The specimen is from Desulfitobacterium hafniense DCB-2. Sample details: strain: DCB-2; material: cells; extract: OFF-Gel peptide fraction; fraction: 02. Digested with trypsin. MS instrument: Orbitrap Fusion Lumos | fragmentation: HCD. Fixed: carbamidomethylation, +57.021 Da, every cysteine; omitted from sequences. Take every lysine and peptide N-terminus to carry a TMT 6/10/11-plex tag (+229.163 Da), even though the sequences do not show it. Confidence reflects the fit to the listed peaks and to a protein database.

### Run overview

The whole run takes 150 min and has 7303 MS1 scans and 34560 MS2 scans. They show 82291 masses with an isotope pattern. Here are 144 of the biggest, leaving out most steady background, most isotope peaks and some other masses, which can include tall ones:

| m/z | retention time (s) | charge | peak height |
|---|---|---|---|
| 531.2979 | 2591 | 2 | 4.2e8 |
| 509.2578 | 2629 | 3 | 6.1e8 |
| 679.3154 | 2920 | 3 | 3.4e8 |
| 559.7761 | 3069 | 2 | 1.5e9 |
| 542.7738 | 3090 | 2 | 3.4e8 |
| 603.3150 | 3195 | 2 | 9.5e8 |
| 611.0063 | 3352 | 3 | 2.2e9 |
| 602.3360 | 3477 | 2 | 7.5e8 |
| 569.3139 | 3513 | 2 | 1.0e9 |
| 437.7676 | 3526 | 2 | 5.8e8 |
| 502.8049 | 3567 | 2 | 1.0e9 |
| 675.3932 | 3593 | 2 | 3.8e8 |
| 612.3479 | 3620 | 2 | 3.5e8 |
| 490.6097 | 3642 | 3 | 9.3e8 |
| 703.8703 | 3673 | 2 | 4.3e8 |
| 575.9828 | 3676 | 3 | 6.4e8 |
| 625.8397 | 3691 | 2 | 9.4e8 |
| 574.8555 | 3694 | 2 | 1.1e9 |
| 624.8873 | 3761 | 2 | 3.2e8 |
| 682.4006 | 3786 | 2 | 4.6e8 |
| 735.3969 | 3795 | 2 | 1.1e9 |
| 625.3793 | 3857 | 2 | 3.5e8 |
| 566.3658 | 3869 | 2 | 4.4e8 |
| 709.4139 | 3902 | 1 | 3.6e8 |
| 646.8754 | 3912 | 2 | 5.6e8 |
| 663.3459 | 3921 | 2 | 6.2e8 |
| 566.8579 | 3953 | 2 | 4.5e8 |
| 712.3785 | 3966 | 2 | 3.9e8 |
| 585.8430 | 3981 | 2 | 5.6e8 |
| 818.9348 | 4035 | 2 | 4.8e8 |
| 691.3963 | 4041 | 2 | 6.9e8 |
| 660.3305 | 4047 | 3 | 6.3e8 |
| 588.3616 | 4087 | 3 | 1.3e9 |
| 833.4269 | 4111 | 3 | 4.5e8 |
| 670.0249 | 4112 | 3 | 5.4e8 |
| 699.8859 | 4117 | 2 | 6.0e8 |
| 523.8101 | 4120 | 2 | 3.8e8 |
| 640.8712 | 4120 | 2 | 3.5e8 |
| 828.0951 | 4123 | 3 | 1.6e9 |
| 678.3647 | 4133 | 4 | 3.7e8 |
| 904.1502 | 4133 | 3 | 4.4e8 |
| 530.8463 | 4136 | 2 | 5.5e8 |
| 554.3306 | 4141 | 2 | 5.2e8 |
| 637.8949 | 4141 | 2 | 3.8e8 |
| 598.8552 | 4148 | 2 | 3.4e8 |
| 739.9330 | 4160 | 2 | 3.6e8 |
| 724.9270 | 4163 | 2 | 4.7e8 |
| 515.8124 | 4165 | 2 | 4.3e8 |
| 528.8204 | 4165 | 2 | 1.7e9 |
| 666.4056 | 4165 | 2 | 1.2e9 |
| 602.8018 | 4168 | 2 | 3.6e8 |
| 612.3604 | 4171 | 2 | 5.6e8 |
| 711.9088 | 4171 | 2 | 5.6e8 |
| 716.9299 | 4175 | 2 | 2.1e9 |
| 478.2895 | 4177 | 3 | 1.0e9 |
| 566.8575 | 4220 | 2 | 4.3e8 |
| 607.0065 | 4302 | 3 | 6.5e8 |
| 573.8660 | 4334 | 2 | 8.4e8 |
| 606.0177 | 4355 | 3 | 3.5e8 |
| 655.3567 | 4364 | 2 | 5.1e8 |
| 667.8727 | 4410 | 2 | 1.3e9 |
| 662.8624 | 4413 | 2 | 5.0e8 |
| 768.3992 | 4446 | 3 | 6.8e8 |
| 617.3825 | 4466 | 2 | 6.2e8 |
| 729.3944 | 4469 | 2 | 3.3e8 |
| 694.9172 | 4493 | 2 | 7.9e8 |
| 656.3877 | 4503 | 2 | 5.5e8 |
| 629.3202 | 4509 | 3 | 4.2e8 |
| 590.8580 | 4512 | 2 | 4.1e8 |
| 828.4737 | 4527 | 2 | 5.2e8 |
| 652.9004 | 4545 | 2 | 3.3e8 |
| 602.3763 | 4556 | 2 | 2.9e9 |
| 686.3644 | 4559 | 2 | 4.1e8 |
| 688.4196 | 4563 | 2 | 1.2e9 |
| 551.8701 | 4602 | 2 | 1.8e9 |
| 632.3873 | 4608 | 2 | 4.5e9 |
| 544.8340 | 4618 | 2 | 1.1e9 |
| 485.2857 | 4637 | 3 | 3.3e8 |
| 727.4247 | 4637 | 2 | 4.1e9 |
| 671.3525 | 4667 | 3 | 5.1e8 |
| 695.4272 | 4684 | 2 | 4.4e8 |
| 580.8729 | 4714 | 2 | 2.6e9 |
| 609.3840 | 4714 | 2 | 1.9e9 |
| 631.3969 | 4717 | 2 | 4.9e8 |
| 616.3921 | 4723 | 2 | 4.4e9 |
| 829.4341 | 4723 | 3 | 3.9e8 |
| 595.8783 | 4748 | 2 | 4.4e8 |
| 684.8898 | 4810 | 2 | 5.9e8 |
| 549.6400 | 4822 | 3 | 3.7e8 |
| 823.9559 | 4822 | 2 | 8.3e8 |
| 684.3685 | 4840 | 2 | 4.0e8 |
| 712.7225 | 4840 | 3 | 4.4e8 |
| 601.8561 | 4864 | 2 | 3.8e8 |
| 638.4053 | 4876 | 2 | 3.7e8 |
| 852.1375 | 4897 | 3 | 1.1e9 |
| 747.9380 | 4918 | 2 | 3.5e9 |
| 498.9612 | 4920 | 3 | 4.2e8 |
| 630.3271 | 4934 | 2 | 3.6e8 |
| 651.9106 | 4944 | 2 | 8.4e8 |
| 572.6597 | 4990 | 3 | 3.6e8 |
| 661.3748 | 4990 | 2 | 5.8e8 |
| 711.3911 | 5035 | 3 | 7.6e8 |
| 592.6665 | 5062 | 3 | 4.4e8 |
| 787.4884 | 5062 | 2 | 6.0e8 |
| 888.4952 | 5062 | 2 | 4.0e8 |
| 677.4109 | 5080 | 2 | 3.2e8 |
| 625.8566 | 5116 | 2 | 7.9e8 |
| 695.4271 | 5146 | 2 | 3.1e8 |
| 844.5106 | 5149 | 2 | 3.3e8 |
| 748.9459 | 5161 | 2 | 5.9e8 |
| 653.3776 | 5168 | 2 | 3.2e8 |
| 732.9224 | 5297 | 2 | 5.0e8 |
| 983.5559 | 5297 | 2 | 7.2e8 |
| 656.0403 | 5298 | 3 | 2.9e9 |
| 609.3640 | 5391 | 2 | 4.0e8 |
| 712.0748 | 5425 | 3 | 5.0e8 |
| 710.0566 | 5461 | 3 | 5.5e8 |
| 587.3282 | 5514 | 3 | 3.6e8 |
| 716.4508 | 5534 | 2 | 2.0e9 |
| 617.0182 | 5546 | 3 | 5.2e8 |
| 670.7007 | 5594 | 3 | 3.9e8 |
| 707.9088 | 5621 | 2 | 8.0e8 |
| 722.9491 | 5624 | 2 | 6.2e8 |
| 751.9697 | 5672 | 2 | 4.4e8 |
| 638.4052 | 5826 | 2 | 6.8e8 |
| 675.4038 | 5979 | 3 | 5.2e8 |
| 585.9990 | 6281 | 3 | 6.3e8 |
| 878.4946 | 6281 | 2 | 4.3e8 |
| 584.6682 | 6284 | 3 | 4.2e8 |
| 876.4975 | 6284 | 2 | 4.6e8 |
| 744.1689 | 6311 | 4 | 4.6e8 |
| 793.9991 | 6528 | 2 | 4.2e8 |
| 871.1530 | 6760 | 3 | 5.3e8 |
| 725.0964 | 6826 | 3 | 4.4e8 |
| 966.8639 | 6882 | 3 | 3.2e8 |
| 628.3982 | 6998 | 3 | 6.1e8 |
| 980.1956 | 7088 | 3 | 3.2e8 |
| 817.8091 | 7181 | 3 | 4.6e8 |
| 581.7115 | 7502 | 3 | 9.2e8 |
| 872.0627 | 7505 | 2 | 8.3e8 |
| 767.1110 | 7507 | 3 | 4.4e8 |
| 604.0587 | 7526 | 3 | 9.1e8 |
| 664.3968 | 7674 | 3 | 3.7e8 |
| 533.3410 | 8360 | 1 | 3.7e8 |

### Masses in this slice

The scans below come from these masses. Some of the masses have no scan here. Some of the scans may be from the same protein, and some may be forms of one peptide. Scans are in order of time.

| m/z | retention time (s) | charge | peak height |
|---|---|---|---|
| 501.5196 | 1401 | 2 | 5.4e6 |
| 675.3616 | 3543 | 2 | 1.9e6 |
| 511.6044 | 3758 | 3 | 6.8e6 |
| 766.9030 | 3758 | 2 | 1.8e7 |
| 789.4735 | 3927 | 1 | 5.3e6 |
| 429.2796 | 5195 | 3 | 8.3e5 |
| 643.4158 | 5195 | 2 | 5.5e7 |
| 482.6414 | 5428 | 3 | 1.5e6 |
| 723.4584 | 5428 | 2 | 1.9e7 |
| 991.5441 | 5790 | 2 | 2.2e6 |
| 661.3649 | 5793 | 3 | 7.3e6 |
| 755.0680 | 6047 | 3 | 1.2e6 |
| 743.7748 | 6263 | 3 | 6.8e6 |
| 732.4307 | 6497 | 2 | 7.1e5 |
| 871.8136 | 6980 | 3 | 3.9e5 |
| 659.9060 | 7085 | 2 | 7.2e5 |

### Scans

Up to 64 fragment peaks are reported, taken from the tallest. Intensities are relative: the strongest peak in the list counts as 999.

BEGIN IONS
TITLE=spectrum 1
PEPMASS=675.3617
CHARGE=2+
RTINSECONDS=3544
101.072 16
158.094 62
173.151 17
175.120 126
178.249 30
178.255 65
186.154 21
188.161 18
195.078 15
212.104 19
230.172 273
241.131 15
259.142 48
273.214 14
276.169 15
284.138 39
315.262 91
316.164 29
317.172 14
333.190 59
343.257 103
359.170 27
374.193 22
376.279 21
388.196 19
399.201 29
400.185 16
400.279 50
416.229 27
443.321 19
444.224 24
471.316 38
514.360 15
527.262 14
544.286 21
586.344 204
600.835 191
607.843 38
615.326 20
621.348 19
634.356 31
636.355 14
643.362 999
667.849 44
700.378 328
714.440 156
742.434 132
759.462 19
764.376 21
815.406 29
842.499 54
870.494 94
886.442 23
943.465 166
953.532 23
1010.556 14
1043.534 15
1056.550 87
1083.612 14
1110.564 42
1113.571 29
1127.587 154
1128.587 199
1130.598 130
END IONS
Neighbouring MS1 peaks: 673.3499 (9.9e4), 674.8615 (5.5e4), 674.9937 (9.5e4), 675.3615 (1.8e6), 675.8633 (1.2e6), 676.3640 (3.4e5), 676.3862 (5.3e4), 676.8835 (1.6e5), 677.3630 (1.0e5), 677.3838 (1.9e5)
Peptide call: LGADGVQM[Oxidation]GTR, 99%
Labelled peaks: 175.120 is y1; 276.169 is y2; 333.190 is y3; 764.376 is y7; 343.257 is b1; 400.279 is b2; 471.316 is b3; 586.344 is b4; 643.362 is b5; 742.434 is b6; 870.494 is b7; 158.094 is y1-NH3; 259.142 is y2-NH3; 316.164 is y3-NH3; 416.229 is y4-CH4SO; 544.286 is y5-CH4SO; 700.378 is y7-CH4SO; 815.406 is y8-CH4SO; 886.442 is y9-CH4SO; 943.465 is y10-CH4SO; 953.532 is b8-CH4SO; 1010.556 is b9-CH4SO; 1056.550 is b9-H2O; 315.262 is a1; 443.321 is a3; 714.440 is a6; 842.499 is a7; 400.185 is int. DGVQ; 101.072 is imm Q; 230.172 is intact tag

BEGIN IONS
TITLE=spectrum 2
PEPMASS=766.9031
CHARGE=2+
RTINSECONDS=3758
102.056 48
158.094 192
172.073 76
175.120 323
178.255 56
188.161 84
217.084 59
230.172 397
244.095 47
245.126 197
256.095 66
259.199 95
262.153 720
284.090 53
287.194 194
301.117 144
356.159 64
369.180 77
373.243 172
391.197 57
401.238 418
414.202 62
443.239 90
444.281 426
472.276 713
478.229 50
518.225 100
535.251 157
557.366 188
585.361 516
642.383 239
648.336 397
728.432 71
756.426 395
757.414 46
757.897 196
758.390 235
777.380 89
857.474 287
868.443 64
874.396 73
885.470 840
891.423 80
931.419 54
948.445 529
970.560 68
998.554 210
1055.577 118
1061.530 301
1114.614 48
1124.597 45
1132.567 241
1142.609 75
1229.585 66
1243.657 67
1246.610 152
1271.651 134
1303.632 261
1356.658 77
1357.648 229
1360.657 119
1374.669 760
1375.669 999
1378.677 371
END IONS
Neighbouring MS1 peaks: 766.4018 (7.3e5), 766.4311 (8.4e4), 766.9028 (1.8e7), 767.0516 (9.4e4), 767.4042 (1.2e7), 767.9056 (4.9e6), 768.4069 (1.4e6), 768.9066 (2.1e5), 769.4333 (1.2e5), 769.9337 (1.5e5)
Peptide call: GNAIGNEIGSESR, 99%
Labelled peaks: 175.120 is y1; 262.153 is y2; 391.197 is y3; 478.229 is y4; 535.251 is y5; 648.336 is y6; 777.380 is y7; 891.423 is y8; 948.445 is y9; 1061.530 is y10; 1132.567 is y11; 1246.610 is y12; 287.194 is b1; 401.238 is b2; 472.276 is b3; 585.361 is b4; 642.383 is b5; 756.426 is b6; 885.470 is b7; 998.554 is b8; 1055.577 is b9; 1142.609 is b10; 1271.651 is b11; 158.094 is y1-NH3; 245.126 is y2-NH3; 518.225 is y5-NH3; 874.396 is y8-NH3; 931.419 is y9-NH3; 1229.585 is y12-NH3; 868.443 is b7-NH3; 1124.597 is b10-H2O; 259.199 is a1; 373.243 is a2; 444.281 is a3; 557.366 is a4; 728.432 is a6; 857.474 is a7; 970.560 is a8; 1114.614 is a10; 1243.657 is a11; 757.897 is parent-H2O++; 758.390 is parent-NH3++; 172.073 is int. GN; 217.084 is int. SE; 244.095 is int. NE; 301.117 is int. GNE; 414.202 is int. IGNE; 102.056 is imm E; 230.172 is intact tag

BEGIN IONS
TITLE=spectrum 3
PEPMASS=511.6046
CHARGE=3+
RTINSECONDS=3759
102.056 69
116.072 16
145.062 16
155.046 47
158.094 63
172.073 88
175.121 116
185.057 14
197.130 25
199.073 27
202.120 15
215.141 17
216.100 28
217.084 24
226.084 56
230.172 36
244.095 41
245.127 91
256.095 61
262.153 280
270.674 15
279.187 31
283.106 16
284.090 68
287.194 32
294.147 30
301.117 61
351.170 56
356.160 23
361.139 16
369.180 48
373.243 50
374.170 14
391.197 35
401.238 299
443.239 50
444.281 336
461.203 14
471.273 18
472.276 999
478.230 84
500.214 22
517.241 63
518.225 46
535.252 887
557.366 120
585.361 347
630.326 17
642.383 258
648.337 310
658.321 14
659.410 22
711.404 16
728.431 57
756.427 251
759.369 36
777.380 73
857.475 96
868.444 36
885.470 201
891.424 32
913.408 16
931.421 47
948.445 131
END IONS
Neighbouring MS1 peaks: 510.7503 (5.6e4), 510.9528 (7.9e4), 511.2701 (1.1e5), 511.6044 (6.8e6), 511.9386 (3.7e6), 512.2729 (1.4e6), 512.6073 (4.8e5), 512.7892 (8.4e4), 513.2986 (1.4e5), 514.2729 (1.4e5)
The same neutral mass as scan 2, in a different charge state and at about the same time. The peaks in common include scan 2's y2, y3, y4, y5, y6, y7, y8 and y9.
Peptide call: GNAIGNEIGSESR, 99%
Labelled peaks: 175.121 is y1; 262.153 is y2; 391.197 is y3; 478.230 is y4; 535.252 is y5; 648.337 is y6; 777.380 is y7; 891.424 is y8; 948.445 is y9; 287.194 is b1; 401.238 is b2; 472.276 is b3; 585.361 is b4; 642.383 is b5; 756.427 is b6; 885.470 is b7; 158.094 is y1-NH3; 245.127 is y2-NH3; 374.170 is y3-NH3; 461.203 is y4-NH3; 517.241 is y5-H2O; 518.225 is y5-NH3; 630.326 is y6-H2O; 759.369 is y7-H2O; 931.421 is y9-NH3; 868.444 is b7-NH3; 373.243 is a2; 444.281 is a3; 557.366 is a4; 728.431 is a6; 857.475 is a7; 145.062 is int. GS; 172.073 is int. GN; 199.073 is int. SE-H2O; 216.100 is int. NE-CO; 217.084 is int. SE; 226.084 is int. NE-H2O; 244.095 is int. NE; 283.106 is int. GNE-H2O; 301.117 is int. GNE; 361.139 is int. GSES; 102.056 is imm E; 230.172 is intact tag

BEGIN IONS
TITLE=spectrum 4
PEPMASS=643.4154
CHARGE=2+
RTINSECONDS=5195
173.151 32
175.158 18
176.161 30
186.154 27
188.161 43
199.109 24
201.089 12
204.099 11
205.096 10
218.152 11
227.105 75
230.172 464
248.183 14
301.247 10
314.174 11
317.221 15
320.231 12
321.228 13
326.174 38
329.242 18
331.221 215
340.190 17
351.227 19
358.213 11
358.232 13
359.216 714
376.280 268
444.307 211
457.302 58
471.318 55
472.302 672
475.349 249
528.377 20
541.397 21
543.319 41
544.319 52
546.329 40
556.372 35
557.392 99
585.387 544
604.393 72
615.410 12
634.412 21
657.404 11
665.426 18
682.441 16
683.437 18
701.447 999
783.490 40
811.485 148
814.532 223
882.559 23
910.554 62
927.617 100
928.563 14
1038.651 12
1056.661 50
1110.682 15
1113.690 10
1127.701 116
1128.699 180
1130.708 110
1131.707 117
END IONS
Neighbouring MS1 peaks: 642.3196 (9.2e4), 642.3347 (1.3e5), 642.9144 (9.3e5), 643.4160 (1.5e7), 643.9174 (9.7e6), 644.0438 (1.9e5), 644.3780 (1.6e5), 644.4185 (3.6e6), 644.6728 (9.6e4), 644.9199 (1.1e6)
Peptide call: EILPEVK, 99%
Labelled peaks: 376.280 is y1; 475.349 is y2; 604.393 is y3; 701.447 is y4; 351.227 is y4++; 814.532 is y5; 927.617 is y6; 359.216 is b1; 472.302 is b2; 585.387 is b3; 682.441 is b4; 811.485 is b5; 910.554 is b6; 683.437 is y4-H2O; 331.221 is a1; 444.307 is a2; 557.392 is a3; 783.490 is a5; 882.559 is a6; 634.412 is parent-H2O++; 199.109 is int. PE-CO; 227.105 is int. PE; 326.174 is int. PEV; 340.190 is int. LPE; 230.172 is intact tag

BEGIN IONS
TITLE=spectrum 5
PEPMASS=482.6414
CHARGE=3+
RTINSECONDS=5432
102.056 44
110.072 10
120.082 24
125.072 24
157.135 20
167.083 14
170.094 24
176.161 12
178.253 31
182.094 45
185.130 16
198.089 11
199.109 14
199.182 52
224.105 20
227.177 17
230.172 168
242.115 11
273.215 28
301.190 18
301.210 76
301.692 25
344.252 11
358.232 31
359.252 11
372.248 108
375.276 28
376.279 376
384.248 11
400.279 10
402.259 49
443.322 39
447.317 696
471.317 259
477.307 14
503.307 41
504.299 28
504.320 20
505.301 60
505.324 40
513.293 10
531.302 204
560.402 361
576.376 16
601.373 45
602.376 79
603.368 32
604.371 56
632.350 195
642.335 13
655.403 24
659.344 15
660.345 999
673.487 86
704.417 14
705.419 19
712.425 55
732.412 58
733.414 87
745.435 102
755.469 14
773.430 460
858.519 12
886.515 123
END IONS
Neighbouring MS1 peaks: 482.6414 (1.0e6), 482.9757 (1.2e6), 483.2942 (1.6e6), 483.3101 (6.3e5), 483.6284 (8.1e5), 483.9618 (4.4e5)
Peptide call: ATEEILLAK, 99%
Labelled peaks: 376.279 is y1; 447.317 is y2; 560.402 is y3; 673.487 is y4; 301.210 is b1; 402.259 is b2; 531.302 is b3; 660.345 is b4; 773.430 is b5; 886.515 is b6; 359.252 is y1-NH3; 384.248 is b2-H2O; 513.293 is b3-H2O; 642.335 is b4-H2O; 273.215 is a1; 503.307 is a3; 632.350 is a4; 745.435 is a5; 858.519 is a6; 157.135 is int. LA-CO; 185.130 is int. LA; 199.182 is int. IL-CO; 227.177 is int. IL; 102.056 is imm E; 230.172 is intact tag

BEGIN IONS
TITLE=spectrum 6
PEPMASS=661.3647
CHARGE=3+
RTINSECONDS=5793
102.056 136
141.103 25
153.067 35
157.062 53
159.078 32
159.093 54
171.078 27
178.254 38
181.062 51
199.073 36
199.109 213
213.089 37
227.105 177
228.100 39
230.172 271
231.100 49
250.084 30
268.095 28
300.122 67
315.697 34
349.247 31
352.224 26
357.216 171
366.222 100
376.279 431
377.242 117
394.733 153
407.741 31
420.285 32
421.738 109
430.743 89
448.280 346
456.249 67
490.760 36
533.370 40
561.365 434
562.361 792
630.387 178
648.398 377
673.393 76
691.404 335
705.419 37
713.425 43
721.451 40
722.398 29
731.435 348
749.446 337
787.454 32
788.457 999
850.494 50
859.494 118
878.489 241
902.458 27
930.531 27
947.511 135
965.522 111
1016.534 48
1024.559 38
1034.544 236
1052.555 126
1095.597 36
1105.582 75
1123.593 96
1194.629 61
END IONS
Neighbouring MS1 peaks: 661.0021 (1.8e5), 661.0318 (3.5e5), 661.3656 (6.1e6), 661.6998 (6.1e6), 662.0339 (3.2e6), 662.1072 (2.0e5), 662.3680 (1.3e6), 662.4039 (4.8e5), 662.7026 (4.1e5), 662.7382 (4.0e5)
Peptide call: FALSTESSAAPEWK, 99%
Labelled peaks: 376.279 is y1; 562.361 is y2; 691.404 is y3; 788.457 is y4; 394.733 is y4++; 859.494 is y5; 930.531 is y6; 377.242 is b1; 448.280 is b2; 561.365 is b3; 648.398 is b4; 749.446 is b5; 878.489 is b6; 965.522 is b7; 1052.555 is b8; 1123.593 is b9; 1194.629 is b10; 673.393 is y3-H2O; 421.738 is y5-NH3++; 630.387 is b4-H2O; 731.435 is b5-H2O; 947.511 is b7-H2O; 1034.544 is b8-H2O; 1105.582 is b9-H2O; 349.247 is a1; 420.285 is a2; 533.370 is a3; 721.451 is a5; 850.494 is a6; 1024.559 is a8; 1095.597 is a9; 159.078 is int. SA; 199.109 is int. PE-CO; 213.089 is int. TE-H2O; 227.105 is int. PE; 231.100 is int. TE; 102.056 is imm E; 159.093 is imm W; 230.172 is intact tag

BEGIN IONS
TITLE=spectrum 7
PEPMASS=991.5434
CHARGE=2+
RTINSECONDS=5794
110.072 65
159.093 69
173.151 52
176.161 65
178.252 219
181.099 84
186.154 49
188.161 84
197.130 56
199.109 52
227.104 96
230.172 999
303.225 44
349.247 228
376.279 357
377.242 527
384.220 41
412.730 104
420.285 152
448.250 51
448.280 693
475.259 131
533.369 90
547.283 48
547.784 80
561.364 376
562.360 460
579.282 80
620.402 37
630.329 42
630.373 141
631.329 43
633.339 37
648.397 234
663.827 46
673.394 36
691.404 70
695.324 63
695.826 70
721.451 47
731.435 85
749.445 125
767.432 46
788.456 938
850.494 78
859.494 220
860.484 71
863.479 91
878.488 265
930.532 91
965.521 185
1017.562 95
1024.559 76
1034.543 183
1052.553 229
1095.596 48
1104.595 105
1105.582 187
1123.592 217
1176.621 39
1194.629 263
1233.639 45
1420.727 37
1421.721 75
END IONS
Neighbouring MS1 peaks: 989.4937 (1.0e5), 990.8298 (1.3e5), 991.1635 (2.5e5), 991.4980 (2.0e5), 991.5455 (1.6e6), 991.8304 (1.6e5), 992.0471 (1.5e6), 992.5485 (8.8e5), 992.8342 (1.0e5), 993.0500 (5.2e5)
Same neutral mass as scan 6, at another charge and at about the same time. Shared peaks include scan 6's b9, b10, y1, y2, y3, y4, y5 and y6.
Peptide call: FALSTESSAAPEWK, 99%
Labelled peaks: 376.279 is y1; 562.360 is y2; 691.404 is y3; 788.456 is y4; 859.494 is y5; 930.532 is y6; 1017.562 is y7; 1104.595 is y8; 1233.639 is y9; 1421.721 is y11; 377.242 is b1; 448.280 is b2; 561.364 is b3; 648.397 is b4; 749.445 is b5; 878.488 is b6; 965.521 is b7; 1052.553 is b8; 1123.592 is b9; 1194.629 is b10; 1420.727 is b12; 673.394 is y3-H2O; 731.435 is b5-H2O; 860.484 is b6-H2O; 1034.543 is b8-H2O; 1105.582 is b9-H2O; 1176.621 is b10-H2O; 349.247 is a1; 420.285 is a2; 533.369 is a3; 620.402 is a4; 721.451 is a5; 850.494 is a6; 1024.559 is a8; 1095.596 is a9; 199.109 is int. PE-CO; 227.104 is int. PE; 159.093 is imm W; 230.172 is intact tag

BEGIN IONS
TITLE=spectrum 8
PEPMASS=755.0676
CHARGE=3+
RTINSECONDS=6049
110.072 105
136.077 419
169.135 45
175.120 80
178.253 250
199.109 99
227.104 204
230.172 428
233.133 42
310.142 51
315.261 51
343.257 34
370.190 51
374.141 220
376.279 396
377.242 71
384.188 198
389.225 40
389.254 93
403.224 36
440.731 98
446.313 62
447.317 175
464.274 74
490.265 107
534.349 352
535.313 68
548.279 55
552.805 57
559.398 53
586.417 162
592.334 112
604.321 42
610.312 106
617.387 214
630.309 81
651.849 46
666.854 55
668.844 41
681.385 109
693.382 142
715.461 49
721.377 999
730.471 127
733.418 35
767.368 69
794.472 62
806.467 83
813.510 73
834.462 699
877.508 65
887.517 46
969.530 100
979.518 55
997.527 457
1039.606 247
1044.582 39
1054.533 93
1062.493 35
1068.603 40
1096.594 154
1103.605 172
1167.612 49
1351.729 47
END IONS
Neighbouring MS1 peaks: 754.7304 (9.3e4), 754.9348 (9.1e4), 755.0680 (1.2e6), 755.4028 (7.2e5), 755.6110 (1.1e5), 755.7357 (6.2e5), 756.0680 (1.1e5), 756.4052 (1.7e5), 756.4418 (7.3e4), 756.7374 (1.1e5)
Peptide call: FSAGEIYVPEM[Oxidation]LM[Oxidation]SAK, 99%
Labelled peaks: 376.279 is y1; 447.317 is y2; 534.349 is y3; 681.385 is y4; 794.472 is y5; 1167.612 is y8; 377.242 is b1; 464.274 is b2; 535.313 is b3; 592.334 is b4; 721.377 is b5; 834.462 is b6; 997.527 is b7; 1096.594 is b8; 617.387 is y4-CH4SO; 730.471 is y5-CH4SO; 389.225 is y5-NH3++; 877.508 is y6-CH4SO; 1103.605 is y8-CH4SO; 979.518 is b7-H2O; 693.382 is a5; 806.467 is a6; 969.530 is a7; 1068.603 is a8; 199.109 is int. PE-CO; 227.104 is int. PE; 374.141 is int. PEM[Oxidation]; 136.077 is imm Y; 230.172 is intact tag

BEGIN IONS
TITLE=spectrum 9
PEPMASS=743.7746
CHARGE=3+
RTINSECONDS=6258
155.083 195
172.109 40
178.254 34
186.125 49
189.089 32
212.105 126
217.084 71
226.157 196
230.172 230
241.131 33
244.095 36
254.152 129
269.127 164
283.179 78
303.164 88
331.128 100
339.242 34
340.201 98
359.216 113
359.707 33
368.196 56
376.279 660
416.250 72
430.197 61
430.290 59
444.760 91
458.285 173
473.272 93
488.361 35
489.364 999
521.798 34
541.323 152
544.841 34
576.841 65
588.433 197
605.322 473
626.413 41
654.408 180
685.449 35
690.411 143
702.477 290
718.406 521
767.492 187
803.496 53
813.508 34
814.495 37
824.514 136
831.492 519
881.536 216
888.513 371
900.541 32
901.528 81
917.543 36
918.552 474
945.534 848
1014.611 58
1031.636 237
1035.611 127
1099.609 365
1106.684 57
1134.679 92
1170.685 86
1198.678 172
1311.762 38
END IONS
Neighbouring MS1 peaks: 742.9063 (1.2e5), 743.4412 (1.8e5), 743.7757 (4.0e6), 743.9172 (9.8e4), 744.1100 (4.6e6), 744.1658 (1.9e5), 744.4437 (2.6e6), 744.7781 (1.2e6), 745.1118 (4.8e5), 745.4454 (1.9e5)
Peptide call: EVM[Oxidation]IIGGPGVISENVIK, 99%
Labelled peaks: 376.279 is y1; 489.364 is y2; 588.433 is y3; 702.477 is y4; 918.552 is y6; 1031.636 is y7; 359.216 is b1; 458.285 is b2; 605.322 is b3; 718.406 is b4; 831.492 is b5; 888.513 is b6; 945.534 is b7; 1099.609 is b9; 1198.678 is b10; 1311.762 is b11; 685.449 is y4-NH3; 813.508 is y5-H2O; 814.495 is y5-NH3; 900.541 is y6-H2O; 901.528 is y6-NH3; 1014.611 is y7-NH3; 541.323 is b3-CH4SO; 654.408 is b4-CH4SO; 767.492 is b5-CH4SO; 824.514 is b6-CH4SO; 881.536 is b7-CH4SO; 1035.611 is b9-CH4SO; 1134.679 is b10-CH4SO; 430.290 is a2; 690.411 is a4; 803.496 is a5; 917.543 is a7; 1170.685 is a10; 155.083 is int. GP; 189.089 is int. SE-CO; 212.105 is int. GGP; 217.084 is int. SE; 244.095 is int. EN; 254.152 is int. PGV; 269.127 is int. GGPG; 331.128 is int. SEN; 430.197 is int. SENV; 230.172 is intact tag

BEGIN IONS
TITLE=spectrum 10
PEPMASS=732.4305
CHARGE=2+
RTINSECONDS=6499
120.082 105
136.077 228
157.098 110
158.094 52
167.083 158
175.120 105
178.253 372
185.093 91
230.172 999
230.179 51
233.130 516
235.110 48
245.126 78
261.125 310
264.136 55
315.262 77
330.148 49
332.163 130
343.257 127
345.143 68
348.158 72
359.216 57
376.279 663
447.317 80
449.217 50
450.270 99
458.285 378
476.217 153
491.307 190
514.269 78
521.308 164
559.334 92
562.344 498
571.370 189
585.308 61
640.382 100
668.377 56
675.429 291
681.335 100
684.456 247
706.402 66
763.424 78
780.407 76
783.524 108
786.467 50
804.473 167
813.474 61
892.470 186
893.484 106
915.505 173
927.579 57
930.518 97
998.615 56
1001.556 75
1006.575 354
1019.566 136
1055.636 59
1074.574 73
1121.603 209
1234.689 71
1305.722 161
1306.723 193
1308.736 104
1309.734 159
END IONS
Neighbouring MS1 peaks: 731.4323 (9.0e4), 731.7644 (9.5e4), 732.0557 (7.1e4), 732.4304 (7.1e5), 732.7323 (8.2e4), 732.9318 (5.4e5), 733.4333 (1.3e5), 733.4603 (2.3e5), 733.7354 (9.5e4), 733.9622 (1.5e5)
Peptide call: IDLLVSGAGFSR, 99%
Labelled peaks: 175.120 is y1; 681.335 is y7; 780.407 is y8; 893.484 is y9; 1006.575 is y10; 1121.603 is y11; 343.257 is b1; 458.285 is b2; 571.370 is b3; 684.456 is b4; 783.524 is b5; 927.579 is b7; 998.615 is b8; 1055.636 is b9; 158.094 is y1-NH3; 245.126 is y2-NH3; 449.217 is y4-NH3; 332.163 is y7-H2O++; 315.262 is a1; 120.082 is imm F; 230.172 is intact tag

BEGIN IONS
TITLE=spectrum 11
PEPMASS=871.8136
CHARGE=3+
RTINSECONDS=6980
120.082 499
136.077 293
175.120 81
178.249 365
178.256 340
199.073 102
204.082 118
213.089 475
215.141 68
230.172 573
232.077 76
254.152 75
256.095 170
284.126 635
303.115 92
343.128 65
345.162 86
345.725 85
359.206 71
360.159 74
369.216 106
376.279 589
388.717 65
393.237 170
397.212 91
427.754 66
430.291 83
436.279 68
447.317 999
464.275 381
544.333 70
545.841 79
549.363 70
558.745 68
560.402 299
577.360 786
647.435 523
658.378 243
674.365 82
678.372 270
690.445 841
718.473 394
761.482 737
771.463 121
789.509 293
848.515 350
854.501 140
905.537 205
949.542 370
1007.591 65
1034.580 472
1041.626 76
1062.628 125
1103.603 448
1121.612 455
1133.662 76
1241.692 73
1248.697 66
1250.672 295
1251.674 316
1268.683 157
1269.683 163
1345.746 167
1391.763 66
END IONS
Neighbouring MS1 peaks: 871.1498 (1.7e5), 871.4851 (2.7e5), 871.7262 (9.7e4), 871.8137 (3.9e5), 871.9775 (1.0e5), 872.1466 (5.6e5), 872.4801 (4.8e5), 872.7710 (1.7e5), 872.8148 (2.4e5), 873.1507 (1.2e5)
Peptide call: YAIIASGESFPDALCAASLAK, 99%
Labelled peaks: 376.279 is y1; 447.317 is y2; 560.402 is y3; 647.435 is y4; 718.473 is y5; 789.509 is y6; 949.542 is y7; 1062.628 is y8; 1133.662 is y9; 1248.697 is y10; 1345.746 is y11; 393.237 is b1; 464.275 is b2; 577.360 is b3; 690.445 is b4; 761.482 is b5; 848.515 is b6; 905.537 is b7; 1034.580 is b8; 1121.612 is b9; 1268.683 is b10; 430.291 is y2-NH3; 1103.603 is b9-H2O; 1250.672 is b10-H2O; 436.279 is a2; 549.363 is a3; 204.082 is int. CA-CO; 213.089 is int. PD; 232.077 is int. CA; 284.126 is int. PDA; 303.115 is int. CAA; 345.162 is int. ALC; 360.159 is int. FPD; 397.212 is int. PDAL; 120.082 is imm F; 136.077 is imm Y; 230.172 is intact tag; 1251.674 is b10-H2O isotope; 1269.683 is b10 isotope

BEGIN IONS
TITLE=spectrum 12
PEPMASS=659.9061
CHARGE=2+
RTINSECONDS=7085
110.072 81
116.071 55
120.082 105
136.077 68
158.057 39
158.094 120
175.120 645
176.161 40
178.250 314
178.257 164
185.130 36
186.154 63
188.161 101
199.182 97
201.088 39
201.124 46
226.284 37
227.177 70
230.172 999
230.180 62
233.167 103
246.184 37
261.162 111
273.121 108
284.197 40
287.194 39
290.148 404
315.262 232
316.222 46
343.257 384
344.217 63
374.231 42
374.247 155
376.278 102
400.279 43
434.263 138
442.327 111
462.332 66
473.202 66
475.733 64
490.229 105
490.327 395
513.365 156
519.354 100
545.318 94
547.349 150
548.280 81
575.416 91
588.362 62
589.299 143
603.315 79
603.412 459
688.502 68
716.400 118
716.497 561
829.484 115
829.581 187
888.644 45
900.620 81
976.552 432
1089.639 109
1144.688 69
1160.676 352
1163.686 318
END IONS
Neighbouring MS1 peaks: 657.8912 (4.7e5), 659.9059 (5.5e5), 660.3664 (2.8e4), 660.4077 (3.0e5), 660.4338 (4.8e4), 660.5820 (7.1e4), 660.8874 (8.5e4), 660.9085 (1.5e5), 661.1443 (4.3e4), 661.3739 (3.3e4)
Peptide call: LFLLIAEDR, 99%
Labelled peaks: 175.120 is y1; 290.148 is y2; 490.229 is y4; 603.315 is y5; 716.400 is y6; 829.484 is y7; 976.552 is y8; 343.257 is b1; 490.327 is b2; 603.412 is b3; 716.497 is b4; 829.581 is b5; 900.620 is b6; 1144.688 is b8; 158.094 is y1-NH3; 273.121 is y2-NH3; 473.202 is y4-NH3; 315.262 is a1; 462.332 is a2; 575.416 is a3; 688.502 is a4; 185.130 is int. IA; 199.182 is int. LL-CO; 201.088 is int. AE; 227.177 is int. LL; 233.167 is int. FL-CO; 261.162 is int. FL; 374.247 is int. FLL; 120.082 is imm F; 230.172 is intact tag

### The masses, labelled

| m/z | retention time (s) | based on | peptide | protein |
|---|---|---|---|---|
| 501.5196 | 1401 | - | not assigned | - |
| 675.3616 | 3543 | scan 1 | LGADGVQM[Oxidation]GTR | Probable nitronate monooxygenase (B8FRS1) |
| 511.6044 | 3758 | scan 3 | GNAIGNEIGSESR | Putative cell wall binding repeat 2-containing protein (B8FS51) |
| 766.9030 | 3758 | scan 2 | GNAIGNEIGSESR | Putative cell wall binding repeat 2-containing protein (B8FS51) |
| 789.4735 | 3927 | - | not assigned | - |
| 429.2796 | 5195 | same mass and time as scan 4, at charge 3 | EILPEVK | Probable nitronate monooxygenase (B8FRS1) |
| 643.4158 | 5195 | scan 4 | EILPEVK | Probable nitronate monooxygenase (B8FRS1) |
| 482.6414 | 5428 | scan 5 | ATEEILLAK | Putative cell wall binding repeat 2-containing protein (B8FS51) |
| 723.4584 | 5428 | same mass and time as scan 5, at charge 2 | ATEEILLAK | Putative cell wall binding repeat 2-containing protein (B8FS51) |
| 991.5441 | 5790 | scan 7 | FALSTESSAAPEWK | Probable nitronate monooxygenase (B8FRS1) |
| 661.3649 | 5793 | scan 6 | FALSTESSAAPEWK | Probable nitronate monooxygenase (B8FRS1) |
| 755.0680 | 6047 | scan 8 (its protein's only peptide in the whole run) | FSAGEIYVPEM[Oxidation]LM[Oxidation]SAK | Cobalamin B12-binding domain protein (B8FQP6) (rests on one peptide) |
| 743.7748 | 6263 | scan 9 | EVM[Oxidation]IIGGPGVISENVIK | Putative cell wall binding repeat 2-containing protein (B8FS51) |
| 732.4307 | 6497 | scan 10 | IDLLVSGAGFSR | Probable nitronate monooxygenase (B8FRS1) |
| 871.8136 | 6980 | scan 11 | YAIIASGESFPDALCAASLAK | Putative cell wall binding repeat 2-containing protein (B8FS51) |
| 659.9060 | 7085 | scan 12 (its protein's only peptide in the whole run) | LFLLIAEDR | PilT protein domain protein (B8FZA9) (rests on one peptide) |

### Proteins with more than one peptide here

- Scans 1, 4, 6, 7 and 10: 4 peptides of Probable nitronate monooxygenase (Dhaf_3815, B8FRS1). These scans cover residues 92-103, 156-162 and 187-211 of its 314 residues.
- Scans 2, 3, 5, 9 and 11: 4 peptides of Putative cell wall binding repeat 2-containing protein (Dhaf_2155, B8FS51). These scans cover residues 71-91, 108-116, 120-136 and 345-357 of its 649 residues.